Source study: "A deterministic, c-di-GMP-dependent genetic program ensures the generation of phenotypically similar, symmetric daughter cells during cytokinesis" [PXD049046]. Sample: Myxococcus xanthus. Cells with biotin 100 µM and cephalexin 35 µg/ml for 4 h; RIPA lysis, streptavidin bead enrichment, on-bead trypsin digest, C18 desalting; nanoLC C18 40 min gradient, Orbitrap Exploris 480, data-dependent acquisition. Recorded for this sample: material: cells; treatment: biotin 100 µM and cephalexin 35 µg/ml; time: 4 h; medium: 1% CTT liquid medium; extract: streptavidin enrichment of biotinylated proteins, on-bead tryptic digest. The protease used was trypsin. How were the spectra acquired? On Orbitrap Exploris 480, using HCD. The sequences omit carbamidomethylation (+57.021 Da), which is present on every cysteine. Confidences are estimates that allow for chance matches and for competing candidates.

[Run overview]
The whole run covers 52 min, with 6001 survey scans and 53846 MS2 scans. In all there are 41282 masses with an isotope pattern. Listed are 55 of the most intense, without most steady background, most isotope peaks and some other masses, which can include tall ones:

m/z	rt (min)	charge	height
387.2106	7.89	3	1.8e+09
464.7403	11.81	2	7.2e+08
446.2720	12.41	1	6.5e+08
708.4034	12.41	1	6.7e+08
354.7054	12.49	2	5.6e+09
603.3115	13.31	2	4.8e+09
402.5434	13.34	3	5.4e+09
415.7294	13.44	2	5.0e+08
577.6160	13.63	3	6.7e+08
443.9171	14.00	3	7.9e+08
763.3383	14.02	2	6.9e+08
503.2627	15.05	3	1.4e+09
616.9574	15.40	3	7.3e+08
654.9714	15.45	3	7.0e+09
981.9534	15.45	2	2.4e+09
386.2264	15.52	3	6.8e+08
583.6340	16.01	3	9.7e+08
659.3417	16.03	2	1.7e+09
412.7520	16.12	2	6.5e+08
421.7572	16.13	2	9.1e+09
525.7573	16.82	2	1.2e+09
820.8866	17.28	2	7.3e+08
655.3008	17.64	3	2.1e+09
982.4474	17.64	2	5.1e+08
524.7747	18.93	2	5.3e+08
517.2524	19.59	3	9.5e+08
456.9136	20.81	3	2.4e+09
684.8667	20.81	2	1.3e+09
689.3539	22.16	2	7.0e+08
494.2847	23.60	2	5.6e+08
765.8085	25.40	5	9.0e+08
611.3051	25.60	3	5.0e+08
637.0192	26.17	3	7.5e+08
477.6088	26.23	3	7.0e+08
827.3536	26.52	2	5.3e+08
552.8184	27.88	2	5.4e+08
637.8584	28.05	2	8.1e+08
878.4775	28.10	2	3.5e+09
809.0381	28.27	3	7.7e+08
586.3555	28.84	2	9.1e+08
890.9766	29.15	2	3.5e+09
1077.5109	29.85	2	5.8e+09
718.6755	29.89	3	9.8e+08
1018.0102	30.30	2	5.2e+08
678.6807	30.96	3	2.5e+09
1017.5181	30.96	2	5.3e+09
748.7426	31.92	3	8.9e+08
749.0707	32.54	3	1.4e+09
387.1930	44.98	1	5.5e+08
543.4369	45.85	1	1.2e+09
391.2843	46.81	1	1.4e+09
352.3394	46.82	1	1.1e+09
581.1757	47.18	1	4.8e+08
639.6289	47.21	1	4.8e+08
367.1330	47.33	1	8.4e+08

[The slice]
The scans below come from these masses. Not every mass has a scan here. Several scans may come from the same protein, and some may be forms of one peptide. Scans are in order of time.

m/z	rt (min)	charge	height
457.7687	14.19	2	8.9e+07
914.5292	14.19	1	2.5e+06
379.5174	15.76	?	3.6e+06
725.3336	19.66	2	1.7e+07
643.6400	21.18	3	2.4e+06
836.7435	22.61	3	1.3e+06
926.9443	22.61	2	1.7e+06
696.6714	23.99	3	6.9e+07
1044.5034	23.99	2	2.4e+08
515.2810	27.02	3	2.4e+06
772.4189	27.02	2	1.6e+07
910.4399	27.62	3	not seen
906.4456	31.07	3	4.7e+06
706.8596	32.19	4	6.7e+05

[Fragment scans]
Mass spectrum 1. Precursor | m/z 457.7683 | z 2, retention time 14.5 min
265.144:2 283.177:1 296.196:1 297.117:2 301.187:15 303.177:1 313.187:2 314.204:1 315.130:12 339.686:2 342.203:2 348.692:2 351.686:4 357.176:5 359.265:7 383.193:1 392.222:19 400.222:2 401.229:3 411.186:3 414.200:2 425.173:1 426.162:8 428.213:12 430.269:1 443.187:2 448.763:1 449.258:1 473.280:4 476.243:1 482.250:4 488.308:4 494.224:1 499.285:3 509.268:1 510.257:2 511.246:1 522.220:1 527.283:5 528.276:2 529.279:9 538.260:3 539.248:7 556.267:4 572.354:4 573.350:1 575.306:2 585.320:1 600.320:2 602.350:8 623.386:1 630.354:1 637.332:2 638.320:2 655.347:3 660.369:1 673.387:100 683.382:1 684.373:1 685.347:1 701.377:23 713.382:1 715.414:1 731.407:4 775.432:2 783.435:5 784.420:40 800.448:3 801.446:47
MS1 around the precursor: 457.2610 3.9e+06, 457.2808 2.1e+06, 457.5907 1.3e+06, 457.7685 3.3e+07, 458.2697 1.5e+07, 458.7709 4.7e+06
Top candidate: IQANELVK, 0.99
From: PspA/IM30 family protein (HNV28_16250, A0A7Y4HL97)
Annotation:
y3: 359.265
y4: 488.308
y5: 602.350
y6: 673.387
y7: 801.446
y7(2+): 401.229
b3: 313.187
b5: 556.267
y5-NH3: 585.320
y7-H2O: 783.435
y7-NH3: 784.420
y7-H2O(2+): 392.222
b5-H2O: 538.260
b5-NH3: 539.248
a5: 528.276
parent-H2O(2+): 448.763
parent-NH3(2+): 449.258
int ANE-H2O: 297.117
int ANE: 315.130
int ELV: 342.203
int NEL: 357.176
int ANEL: 428.213
int QANE: 443.187

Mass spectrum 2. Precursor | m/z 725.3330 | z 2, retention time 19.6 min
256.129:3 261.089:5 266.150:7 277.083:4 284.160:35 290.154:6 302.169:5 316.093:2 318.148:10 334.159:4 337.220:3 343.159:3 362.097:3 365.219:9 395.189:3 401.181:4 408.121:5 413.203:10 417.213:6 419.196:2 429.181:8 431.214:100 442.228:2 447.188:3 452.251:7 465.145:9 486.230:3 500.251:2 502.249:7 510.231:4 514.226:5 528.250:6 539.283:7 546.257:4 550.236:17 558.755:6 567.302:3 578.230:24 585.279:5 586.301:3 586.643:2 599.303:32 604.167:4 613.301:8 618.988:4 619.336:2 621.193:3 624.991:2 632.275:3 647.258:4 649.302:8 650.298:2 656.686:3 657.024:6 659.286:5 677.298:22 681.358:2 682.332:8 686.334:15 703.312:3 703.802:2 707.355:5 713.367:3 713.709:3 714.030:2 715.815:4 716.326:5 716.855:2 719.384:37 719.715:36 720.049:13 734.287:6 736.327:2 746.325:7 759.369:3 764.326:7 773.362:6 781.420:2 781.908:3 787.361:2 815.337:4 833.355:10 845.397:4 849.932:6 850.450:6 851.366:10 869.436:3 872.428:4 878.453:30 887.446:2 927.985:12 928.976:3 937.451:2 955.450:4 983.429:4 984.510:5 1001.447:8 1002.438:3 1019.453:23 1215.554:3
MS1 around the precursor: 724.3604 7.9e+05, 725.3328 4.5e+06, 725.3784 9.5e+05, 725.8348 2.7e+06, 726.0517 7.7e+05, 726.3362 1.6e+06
Top candidate: M(+15.99)EMGLVSSPAPVSE, 0.55; else MEM(+15.99)GLVSSPAPVSE, 0.40
Too few site-determining ions to place the modification firmly.
From: PspA/IM30 family protein (HNV28_16250, A0A7Y4HL97)
Annotation (top candidate):
y3: 334.159
y4: 431.214
y5: 502.249
y6: 599.303
y7: 686.334
y8: 773.362
y9: 872.428
b2: 277.083
b3: 408.121
b4: 465.145
b5: 578.230
b6: 677.298
b7: 764.326
b8: 851.366
b10: 1019.453
b12: 1215.554
y4-H2O: 413.203
b6-CH4SO: 613.301
b6-H2O: 659.286
b7-H2O: 746.325
b8-CH4SO: 787.361
b8-H2O: 833.355
b10-CH4SO: 955.450
b10-H2O: 1001.447
a5: 550.236
a6: 649.302
parent-H2O(2+): 716.326
int SPA: 256.129
int EM: 261.089
int PAP: 266.150
int PVS: 284.160
int SSPA: 343.159
int PAPV: 365.219
int PAPVS: 452.251

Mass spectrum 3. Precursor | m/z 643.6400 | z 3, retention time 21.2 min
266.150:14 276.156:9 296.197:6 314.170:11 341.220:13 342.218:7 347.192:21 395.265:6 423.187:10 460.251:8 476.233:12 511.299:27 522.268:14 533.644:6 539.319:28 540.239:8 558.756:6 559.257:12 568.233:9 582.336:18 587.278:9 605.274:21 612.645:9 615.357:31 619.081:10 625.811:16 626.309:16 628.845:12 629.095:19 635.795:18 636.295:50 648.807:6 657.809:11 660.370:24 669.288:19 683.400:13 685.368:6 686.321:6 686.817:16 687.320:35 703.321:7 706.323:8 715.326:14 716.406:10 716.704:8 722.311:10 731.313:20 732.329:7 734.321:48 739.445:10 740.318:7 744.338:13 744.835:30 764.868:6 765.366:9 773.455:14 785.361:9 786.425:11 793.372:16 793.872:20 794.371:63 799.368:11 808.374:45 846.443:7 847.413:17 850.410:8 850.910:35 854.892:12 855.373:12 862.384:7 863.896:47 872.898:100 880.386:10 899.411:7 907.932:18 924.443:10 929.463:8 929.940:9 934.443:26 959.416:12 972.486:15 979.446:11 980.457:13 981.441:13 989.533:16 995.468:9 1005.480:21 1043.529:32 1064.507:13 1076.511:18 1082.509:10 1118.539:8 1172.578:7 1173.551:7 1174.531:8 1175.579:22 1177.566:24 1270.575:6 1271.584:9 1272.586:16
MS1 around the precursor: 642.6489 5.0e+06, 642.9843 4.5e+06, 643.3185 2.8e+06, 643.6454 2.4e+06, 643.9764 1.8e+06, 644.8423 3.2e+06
Top candidate: ALESVDHTAASIEEEAEK, 0.99
From: PspA/IM30 family protein (HNV28_16250, A0A7Y4HL97)
Annotation:
y2: 276.156
y3: 347.192
y4: 476.233
y5: 605.274
y6: 734.321
y7: 847.413
y8: 934.443
y9: 1005.480
y10: 1076.511
y11: 1177.566
y12(2+): 657.809
y13(2+): 715.326
y14(2+): 764.868
y15(2+): 808.374
y16(2+): 872.898
b3: 314.170
b9: 924.443
b10: 995.468
b11: 1082.509
y5-H2O: 587.278
y12-H2O(2+): 648.807
y13-H2O(2+): 706.323
y15-H2O(2+): 799.368
y16-H2O(2+): 863.896
b11-H2O: 1064.507
y14(2+) M+1: 765.366

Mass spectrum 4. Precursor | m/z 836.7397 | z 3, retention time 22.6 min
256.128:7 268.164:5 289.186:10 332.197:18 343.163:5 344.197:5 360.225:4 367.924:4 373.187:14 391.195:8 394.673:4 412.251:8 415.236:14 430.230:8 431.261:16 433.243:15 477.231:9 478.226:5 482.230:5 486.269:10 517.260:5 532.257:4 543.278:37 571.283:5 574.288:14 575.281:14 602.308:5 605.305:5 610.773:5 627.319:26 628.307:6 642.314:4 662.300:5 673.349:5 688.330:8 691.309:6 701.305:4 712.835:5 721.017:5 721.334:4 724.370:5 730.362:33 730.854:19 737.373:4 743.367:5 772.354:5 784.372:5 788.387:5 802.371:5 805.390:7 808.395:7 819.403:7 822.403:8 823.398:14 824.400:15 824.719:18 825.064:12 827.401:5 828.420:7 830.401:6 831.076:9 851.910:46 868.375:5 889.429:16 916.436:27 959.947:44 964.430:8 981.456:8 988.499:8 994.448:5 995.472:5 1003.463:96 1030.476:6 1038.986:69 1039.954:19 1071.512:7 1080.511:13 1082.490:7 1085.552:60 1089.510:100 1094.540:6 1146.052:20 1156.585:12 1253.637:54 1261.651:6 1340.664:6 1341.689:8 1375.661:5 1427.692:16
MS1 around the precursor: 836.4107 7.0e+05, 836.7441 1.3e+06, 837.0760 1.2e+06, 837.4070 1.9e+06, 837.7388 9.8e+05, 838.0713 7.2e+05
Top candidate: QFKM(+15.99)EMGLVSSPAPVSEVGSGPEK selected as M+1, 0.75; else QFKMEM(+15.99)GLVSSPAPVSEVGSGPEK selected as M+1, 0.15
Too few site-determining ions to place the modification firmly.
From: PspA/IM30 family protein (HNV28_16250, A0A7Y4HL97)
Annotation (top candidate):
y4: 430.230
y5: 517.260
y6: 574.288
y7: 673.349
y9: 889.429
y10: 988.499
y11: 1085.552
y11(2+): 543.278
y12: 1156.585
y13: 1253.637
y13(2+): 627.319
y14: 1340.664
y15: 1427.692
b7: 868.375
b8: 981.456
b9: 1080.511
y8-H2O: 784.372
b5-H2O: 662.300
b8-NH3: 964.430
b8-H2O(2+): 482.230
b9-NH3(2+): 532.257
b10-H2O(2+): 575.281
b20-H2O(2+): 1030.476
parent-H2O(3+): 830.401
int SPA: 256.128
int APV: 268.164
int SSPA: 343.163

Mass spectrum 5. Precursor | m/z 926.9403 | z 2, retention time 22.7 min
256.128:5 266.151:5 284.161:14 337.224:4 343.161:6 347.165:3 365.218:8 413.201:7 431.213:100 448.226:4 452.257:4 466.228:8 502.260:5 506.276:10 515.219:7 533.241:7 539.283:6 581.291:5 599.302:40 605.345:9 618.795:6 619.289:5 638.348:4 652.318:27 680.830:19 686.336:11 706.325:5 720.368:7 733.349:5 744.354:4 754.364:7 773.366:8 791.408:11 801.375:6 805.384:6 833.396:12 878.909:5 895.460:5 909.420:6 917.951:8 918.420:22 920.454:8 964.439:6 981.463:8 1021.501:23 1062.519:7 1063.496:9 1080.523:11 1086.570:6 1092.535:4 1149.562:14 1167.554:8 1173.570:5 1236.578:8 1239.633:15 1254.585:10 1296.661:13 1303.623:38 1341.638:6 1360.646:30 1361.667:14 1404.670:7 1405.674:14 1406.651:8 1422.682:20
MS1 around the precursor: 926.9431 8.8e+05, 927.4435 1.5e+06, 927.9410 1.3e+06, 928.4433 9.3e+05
Top candidate: QFKM(+15.99)EMGLVSSPAPVSE, 0.50; else QFKMEM(+15.99)GLVSSPAPVSE, 0.40
Too few site-determining ions to place the modification firmly.
From: PspA/IM30 family protein (HNV28_16250, A0A7Y4HL97)
Annotation (top candidate):
y4: 431.213
y6: 599.302
y7: 686.336
y8: 773.366
y12: 1173.570
b8: 981.463
b9: 1080.523
b10: 1167.554
b11: 1254.585
b13: 1422.682
y4-H2O: 413.201
y6-H2O: 581.291
b8-NH3: 964.439
b9-H2O: 1062.519
b9-NH3: 1063.496
b11-H2O: 1236.578
b11-H2O(2+): 618.795
b11-NH3(2+): 619.289
b13-H2O: 1404.670
parent-H2O(2+): 917.951
parent-NH3(2+): 918.420
int SPA: 256.128
int PAP: 266.151
int PVS: 284.161
int SSPA: 343.161
int PAPV: 365.218

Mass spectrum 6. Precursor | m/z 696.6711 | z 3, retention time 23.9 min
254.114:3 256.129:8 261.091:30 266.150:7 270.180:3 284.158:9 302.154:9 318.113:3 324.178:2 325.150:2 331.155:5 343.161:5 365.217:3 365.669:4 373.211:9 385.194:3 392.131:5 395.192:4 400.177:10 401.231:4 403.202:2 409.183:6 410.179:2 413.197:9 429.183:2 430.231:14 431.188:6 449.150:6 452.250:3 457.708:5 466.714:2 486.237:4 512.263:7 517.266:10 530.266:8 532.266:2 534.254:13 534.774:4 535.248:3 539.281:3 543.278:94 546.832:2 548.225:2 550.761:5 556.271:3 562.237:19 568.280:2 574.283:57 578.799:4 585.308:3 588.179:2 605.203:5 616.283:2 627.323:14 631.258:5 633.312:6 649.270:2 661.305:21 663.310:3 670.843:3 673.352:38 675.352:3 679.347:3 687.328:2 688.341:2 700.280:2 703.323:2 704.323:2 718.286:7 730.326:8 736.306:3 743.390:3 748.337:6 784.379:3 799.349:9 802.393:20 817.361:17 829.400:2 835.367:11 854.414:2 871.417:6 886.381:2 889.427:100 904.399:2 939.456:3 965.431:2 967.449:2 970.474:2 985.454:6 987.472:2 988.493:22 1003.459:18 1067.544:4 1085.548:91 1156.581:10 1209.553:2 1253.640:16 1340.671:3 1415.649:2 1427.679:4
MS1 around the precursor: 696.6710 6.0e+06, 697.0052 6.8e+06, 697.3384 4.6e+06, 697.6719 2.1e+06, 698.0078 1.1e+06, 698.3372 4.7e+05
Top candidate: MEMGLVSSPAPVSEVGSGPEK, 0.99
From: PspA/IM30 family protein (HNV28_16250, A0A7Y4HL97)
Annotation:
y3: 373.211
y4: 430.231
y5: 517.266
y6: 574.283
y7: 673.352
y8: 802.393
y9: 889.427
y10: 988.493
y11: 1085.548
y11(2+): 543.278
y12: 1156.581
y12(2+): 578.799
y13: 1253.640
y13(2+): 627.323
y14: 1340.671
y14(2+): 670.843
b2: 261.091
b3: 392.131
b4: 449.150
b5: 562.237
b6: 661.305
b7: 748.337
b8: 835.367
b10: 1003.459
b14: 1415.649
y6-H2O: 556.271
y8-H2O: 784.379
y9-H2O: 871.417
y10-NH3(2+): 486.237
y11-H2O: 1067.544
b7-H2O: 730.326
b8-H2O: 817.361
b10-H2O: 985.454
a6: 633.312
int SPA: 256.129
int PAP: 266.150
int GLV: 270.180
int PVS: 284.158
int MGL: 302.154
int EMG: 318.113
int SSPA: 343.161
int PAPV: 365.217
int PAPVS: 452.250

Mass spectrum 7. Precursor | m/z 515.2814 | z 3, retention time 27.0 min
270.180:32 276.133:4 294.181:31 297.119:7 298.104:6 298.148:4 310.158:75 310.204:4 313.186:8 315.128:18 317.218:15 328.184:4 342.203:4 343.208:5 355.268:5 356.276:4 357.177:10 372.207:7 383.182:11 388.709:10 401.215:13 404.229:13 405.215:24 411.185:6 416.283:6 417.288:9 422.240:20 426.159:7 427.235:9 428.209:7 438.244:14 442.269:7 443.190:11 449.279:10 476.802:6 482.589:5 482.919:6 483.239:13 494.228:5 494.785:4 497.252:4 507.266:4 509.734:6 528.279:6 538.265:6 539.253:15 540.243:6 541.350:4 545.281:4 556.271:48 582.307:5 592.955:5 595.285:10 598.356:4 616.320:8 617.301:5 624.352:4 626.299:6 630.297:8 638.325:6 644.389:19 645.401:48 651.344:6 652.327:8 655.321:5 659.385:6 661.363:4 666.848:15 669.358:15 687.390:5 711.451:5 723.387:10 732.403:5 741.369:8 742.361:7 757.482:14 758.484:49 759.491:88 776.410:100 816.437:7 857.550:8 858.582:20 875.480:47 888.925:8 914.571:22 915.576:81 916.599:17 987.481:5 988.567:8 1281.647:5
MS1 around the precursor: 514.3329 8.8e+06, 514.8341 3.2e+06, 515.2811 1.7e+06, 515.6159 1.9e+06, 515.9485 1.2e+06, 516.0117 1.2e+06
Compared with scan 1, the neutral mass is about 629.30 Da heavier. Recurring here: scan 1's b3 and b5. Shifted by that mass: that scan's y3 to 988.567 (y6 here).
Top candidate: IQANELVK(+226.08)QFK, 0.90
From: PspA/IM30 family protein (HNV28_16250, A0A7Y4HL97)
Annotation:
y2: 294.181
y3: 422.240
y4: 776.410
y4(2+): 388.709
y5: 875.480
y5(2+): 438.244
y6: 988.567
y6(2+): 494.785
y8(2+): 616.320
b3: 313.186
b4: 427.235
b5: 556.271
b6: 669.358
y3-H2O: 404.229
y3-NH3: 405.215
b5-H2O: 538.265
b6-H2O: 651.344
b6-NH3: 652.327
a5: 528.279
int ANE-H2O: 297.119
int ANE: 315.128
int ELV: 342.203
int NEL: 357.177
int QANE: 443.190
int VK(+226.08)Q: 582.307

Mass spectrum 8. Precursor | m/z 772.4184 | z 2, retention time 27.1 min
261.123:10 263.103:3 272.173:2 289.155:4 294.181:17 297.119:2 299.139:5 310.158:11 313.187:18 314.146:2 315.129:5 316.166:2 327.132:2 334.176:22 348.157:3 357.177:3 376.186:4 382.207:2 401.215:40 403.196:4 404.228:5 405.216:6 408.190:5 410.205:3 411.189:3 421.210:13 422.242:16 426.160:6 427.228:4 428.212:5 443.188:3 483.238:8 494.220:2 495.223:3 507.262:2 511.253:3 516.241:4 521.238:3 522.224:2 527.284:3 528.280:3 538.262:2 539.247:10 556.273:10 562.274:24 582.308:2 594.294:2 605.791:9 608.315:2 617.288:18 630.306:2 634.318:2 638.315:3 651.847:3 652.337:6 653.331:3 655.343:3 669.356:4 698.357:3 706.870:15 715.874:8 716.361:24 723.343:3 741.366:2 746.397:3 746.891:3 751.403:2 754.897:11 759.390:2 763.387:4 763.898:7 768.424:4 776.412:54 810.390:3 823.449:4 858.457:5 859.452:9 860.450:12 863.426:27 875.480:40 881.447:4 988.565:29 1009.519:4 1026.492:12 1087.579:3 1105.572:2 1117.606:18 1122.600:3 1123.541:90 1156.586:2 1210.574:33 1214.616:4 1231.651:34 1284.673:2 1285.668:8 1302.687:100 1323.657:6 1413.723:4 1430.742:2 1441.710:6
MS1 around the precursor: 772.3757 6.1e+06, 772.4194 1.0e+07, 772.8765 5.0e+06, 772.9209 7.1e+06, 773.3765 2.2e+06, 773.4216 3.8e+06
The same neutral mass as scan 7, in a different charge state and at about the same time. The peaks in common include that scan's b4, b5, b6, y2, y3, y4, y5 and y6.
Top candidate: IQANELVK(+226.08)QFK, 0.90
From: PspA/IM30 family protein (HNV28_16250, A0A7Y4HL97)
Annotation:
y2: 294.181
y3: 422.242
y4: 776.412
y5: 875.480
y6: 988.565
y7: 1117.606
y8: 1231.651
y9: 1302.687
y9(2+): 651.847
y10: 1430.742
y10(2+): 715.874
b3: 313.187
b4: 427.228
b5: 556.273
b6: 669.356
b7: 768.424
b8: 1122.600
y3-H2O: 404.228
y3-NH3: 405.216
y4-NH3: 759.390
y5-NH3: 858.457
y8-NH3: 1214.616
y9-H2O: 1284.673
y9-NH3: 1285.668
y10-NH3: 1413.723
y10-H2O(2+): 706.870
b4-NH3: 410.205
b5-H2O: 538.262
b5-NH3: 539.247
b7-NH3: 751.403
b8-NH3: 1105.572
a5: 528.280
parent-NH3(2+): 763.898
int ANE-H2O: 297.119
int QAN: 314.146
int ANE: 315.129
int NEL: 357.177
int ANEL: 428.212
int QANE: 443.188
int K(+226.08)Q: 483.238
int VK(+226.08)Q: 582.308
int K(+226.08)QF: 630.306

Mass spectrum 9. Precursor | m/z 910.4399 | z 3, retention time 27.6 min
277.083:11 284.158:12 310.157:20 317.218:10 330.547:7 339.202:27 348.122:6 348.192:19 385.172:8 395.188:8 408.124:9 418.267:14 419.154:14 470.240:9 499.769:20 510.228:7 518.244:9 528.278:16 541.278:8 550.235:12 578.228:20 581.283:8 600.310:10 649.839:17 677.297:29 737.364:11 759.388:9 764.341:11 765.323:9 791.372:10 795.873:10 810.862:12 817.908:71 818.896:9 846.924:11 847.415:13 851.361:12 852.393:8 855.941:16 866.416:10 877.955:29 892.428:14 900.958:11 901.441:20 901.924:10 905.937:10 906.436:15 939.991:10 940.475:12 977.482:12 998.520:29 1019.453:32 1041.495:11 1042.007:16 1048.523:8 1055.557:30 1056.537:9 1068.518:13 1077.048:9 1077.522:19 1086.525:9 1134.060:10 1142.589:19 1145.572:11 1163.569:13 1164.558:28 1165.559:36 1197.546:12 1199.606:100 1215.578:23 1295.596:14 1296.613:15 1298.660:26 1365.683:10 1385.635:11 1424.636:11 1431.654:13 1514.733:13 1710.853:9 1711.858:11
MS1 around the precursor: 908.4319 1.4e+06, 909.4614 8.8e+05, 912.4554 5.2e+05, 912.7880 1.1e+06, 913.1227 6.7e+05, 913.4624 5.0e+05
Top candidate: M(+15.99)EMGLVSSPAPVSEVGSGPEK(+226.08)TIGK, 0.75; else MEM(+15.99)GLVSSPAPVSEVGSGPEK(+226.08)TIGK, 0.10
Too few site-determining ions to place the modification firmly.
From: PspA/IM30 family protein (HNV28_16250, A0A7Y4HL97)
Annotation (top candidate):
y3: 317.218
y4: 418.267
y7: 998.520
y7(2+): 499.769
y8: 1055.557
y8(2+): 528.278
y9: 1142.589
y10: 1199.606
y10(2+): 600.310
y11: 1298.660
y11(2+): 649.839
y13: 1514.733
y15: 1710.853
y15(2+): 855.941
y17(2+): 939.991
b2: 277.083
b3: 408.124
b5: 578.228
b6: 677.297
b7: 764.341
b8: 851.361
b10: 1019.453
b12: 1215.578
b14: 1431.654
y15-H2O(2+): 846.924
y15-NH3(2+): 847.415
b12-H2O: 1197.546
a5: 550.235
int PVS: 284.158
y15 M+1: 1711.858

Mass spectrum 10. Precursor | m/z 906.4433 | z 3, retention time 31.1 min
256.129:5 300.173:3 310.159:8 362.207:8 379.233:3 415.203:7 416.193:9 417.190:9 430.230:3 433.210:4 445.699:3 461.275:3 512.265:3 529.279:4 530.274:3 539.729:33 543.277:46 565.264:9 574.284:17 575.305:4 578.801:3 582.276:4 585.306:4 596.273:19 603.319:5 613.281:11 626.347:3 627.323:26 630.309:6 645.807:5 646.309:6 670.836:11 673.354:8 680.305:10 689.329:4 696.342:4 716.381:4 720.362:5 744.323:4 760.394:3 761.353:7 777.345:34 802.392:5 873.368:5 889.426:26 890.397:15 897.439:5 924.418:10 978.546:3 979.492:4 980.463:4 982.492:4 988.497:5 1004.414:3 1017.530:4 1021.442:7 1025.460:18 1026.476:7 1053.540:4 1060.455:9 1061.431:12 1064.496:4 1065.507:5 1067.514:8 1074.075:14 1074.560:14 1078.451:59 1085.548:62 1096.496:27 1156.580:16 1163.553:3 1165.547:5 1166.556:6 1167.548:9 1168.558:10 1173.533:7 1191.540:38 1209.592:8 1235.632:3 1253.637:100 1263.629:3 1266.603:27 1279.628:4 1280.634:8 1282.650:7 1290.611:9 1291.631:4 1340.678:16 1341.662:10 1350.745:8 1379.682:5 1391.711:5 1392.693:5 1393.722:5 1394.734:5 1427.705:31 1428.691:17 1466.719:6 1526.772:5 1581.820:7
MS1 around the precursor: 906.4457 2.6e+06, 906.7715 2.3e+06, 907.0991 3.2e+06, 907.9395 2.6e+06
Against scan 6, this peptide measures about 629.32 Da heavier. The peaks in common include that scan's y11, y11(2+), y12, y12(2+), y13, y13(2+), y14 and y14(2+). Moved by the same mass: scan 6's b2 to 890.397 (b5 here), b3 to 1021.442 (b6 here), b4 to 1078.451 (b7 here), b5 to 1191.540 (b8 here), b6 to 1290.611 (b9 here).
Top candidate: QFK(+226.08)MEMGLVSSPAPVSEVGSGPEK, 0.90
From: PspA/IM30 family protein (HNV28_16250, A0A7Y4HL97)
Annotation:
y4: 430.230
y6: 574.284
y7: 673.354
y8: 802.392
y9: 889.426
y10: 988.497
y11: 1085.548
y11(2+): 543.277
y12: 1156.580
y12(2+): 578.801
y13: 1253.637
y13(2+): 627.323
y14: 1340.678
y14(2+): 670.836
y15: 1427.705
y16: 1526.772
b3: 630.309
b4: 761.353
b5: 890.397
b5(2+): 445.699
b6: 1021.442
b7: 1078.451
b7(2+): 539.729
b8: 1191.540
b8(2+): 596.273
b9: 1290.611
b9(2+): 645.807
b10(2+): 689.329
y13-H2O: 1235.632
b3-NH3: 613.281
b4-NH3: 744.323
b5-NH3: 873.368
b6-NH3: 1004.414
b7-H2O: 1060.455
b7-NH3: 1061.431
b8-H2O: 1173.533
int SPA: 256.129
b9(2+) M+1: 646.309

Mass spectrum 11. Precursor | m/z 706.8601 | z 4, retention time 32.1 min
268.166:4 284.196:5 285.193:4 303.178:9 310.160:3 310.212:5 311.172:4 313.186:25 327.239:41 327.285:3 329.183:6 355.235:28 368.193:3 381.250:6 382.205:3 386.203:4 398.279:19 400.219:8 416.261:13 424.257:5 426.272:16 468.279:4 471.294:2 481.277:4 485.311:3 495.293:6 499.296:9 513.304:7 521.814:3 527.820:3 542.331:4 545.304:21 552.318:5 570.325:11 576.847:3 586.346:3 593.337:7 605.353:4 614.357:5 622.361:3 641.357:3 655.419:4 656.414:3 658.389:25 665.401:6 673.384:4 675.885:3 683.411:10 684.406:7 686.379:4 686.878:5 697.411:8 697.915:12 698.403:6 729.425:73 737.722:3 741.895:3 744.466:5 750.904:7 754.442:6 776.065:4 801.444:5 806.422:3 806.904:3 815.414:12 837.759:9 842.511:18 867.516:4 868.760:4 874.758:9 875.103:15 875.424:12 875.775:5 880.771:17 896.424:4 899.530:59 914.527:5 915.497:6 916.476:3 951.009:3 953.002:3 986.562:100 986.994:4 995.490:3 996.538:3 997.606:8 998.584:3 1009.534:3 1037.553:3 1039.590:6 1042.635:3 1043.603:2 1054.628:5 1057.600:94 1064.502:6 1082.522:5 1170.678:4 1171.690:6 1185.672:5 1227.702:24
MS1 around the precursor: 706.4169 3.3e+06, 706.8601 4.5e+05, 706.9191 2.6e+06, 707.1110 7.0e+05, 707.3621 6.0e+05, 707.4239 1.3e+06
Relative to scan 3, the neutral mass is about 895.51 Da heavier. Shared peaks include scan 3's b10 and b11. Shifted by that mass: scan 3's y2 to 1171.690 (y10 here).
Top candidate: ALESVDHTAASIEEEAEKIQANELVK, 0.90
From: PspA/IM30 family protein (HNV28_16250, A0A7Y4HL97)
Annotation:
y6: 673.384
y7: 801.444
y8: 914.527
y9: 1042.635
y9(2+): 521.814
y10: 1171.690
y10(2+): 586.346
y12(2+): 686.379
y13(2+): 750.904
y14(2+): 815.414
y17(2+): 951.009
y23(3+): 837.759
y24(3+): 880.771
b10: 995.490
b11: 1082.522
y9-NH3(2+): 513.304
y13-H2O(2+): 741.895
y14-H2O(2+): 806.422
y14-NH3(2+): 806.904
b11-H2O: 1064.502
y12(2+) M+1: 686.878

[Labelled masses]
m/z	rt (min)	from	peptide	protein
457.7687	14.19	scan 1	IQANELVK	PspA/IM30 family protein (A0A7Y4HL97)
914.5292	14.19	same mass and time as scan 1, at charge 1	IQANELVK	PspA/IM30 family protein (A0A7Y4HL97)
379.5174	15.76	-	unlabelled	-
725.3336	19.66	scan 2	M(+15.99)EMGLVSSPAPVSE (site uncertain)	PspA/IM30 family protein (A0A7Y4HL97)
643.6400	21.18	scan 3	ALESVDHTAASIEEEAEK	PspA/IM30 family protein (A0A7Y4HL97)
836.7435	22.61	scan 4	QFKM(+15.99)EMGLVSSPAPVSEVGSGPEK selected as M+1 (site uncertain)	PspA/IM30 family protein (A0A7Y4HL97)
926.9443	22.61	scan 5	QFKM(+15.99)EMGLVSSPAPVSE (site uncertain)	PspA/IM30 family protein (A0A7Y4HL97)
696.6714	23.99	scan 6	MEMGLVSSPAPVSEVGSGPEK	PspA/IM30 family protein (A0A7Y4HL97)
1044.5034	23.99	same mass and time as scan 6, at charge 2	MEMGLVSSPAPVSEVGSGPEK	PspA/IM30 family protein (A0A7Y4HL97)
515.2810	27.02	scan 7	IQANELVK(+226.08)QFK	PspA/IM30 family protein (A0A7Y4HL97)
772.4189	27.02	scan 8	IQANELVK(+226.08)QFK	PspA/IM30 family protein (A0A7Y4HL97)
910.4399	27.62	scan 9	M(+15.99)EMGLVSSPAPVSEVGSGPEK(+226.08)TIGK (site uncertain)	PspA/IM30 family protein (A0A7Y4HL97)
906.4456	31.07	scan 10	QFK(+226.08)MEMGLVSSPAPVSEVGSGPEK	PspA/IM30 family protein (A0A7Y4HL97)
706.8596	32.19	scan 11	ALESVDHTAASIEEEAEKIQANELVK	PspA/IM30 family protein (A0A7Y4HL97)

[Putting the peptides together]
- Scans 1, 2, 3, 4, 5, 6, 7, 8, 9, 10 and 11: 9 peptides of PspA/IM30 family protein (HNV28_16250, A0A7Y4HL97). These scans cover residues 187-240 of its 245 residues.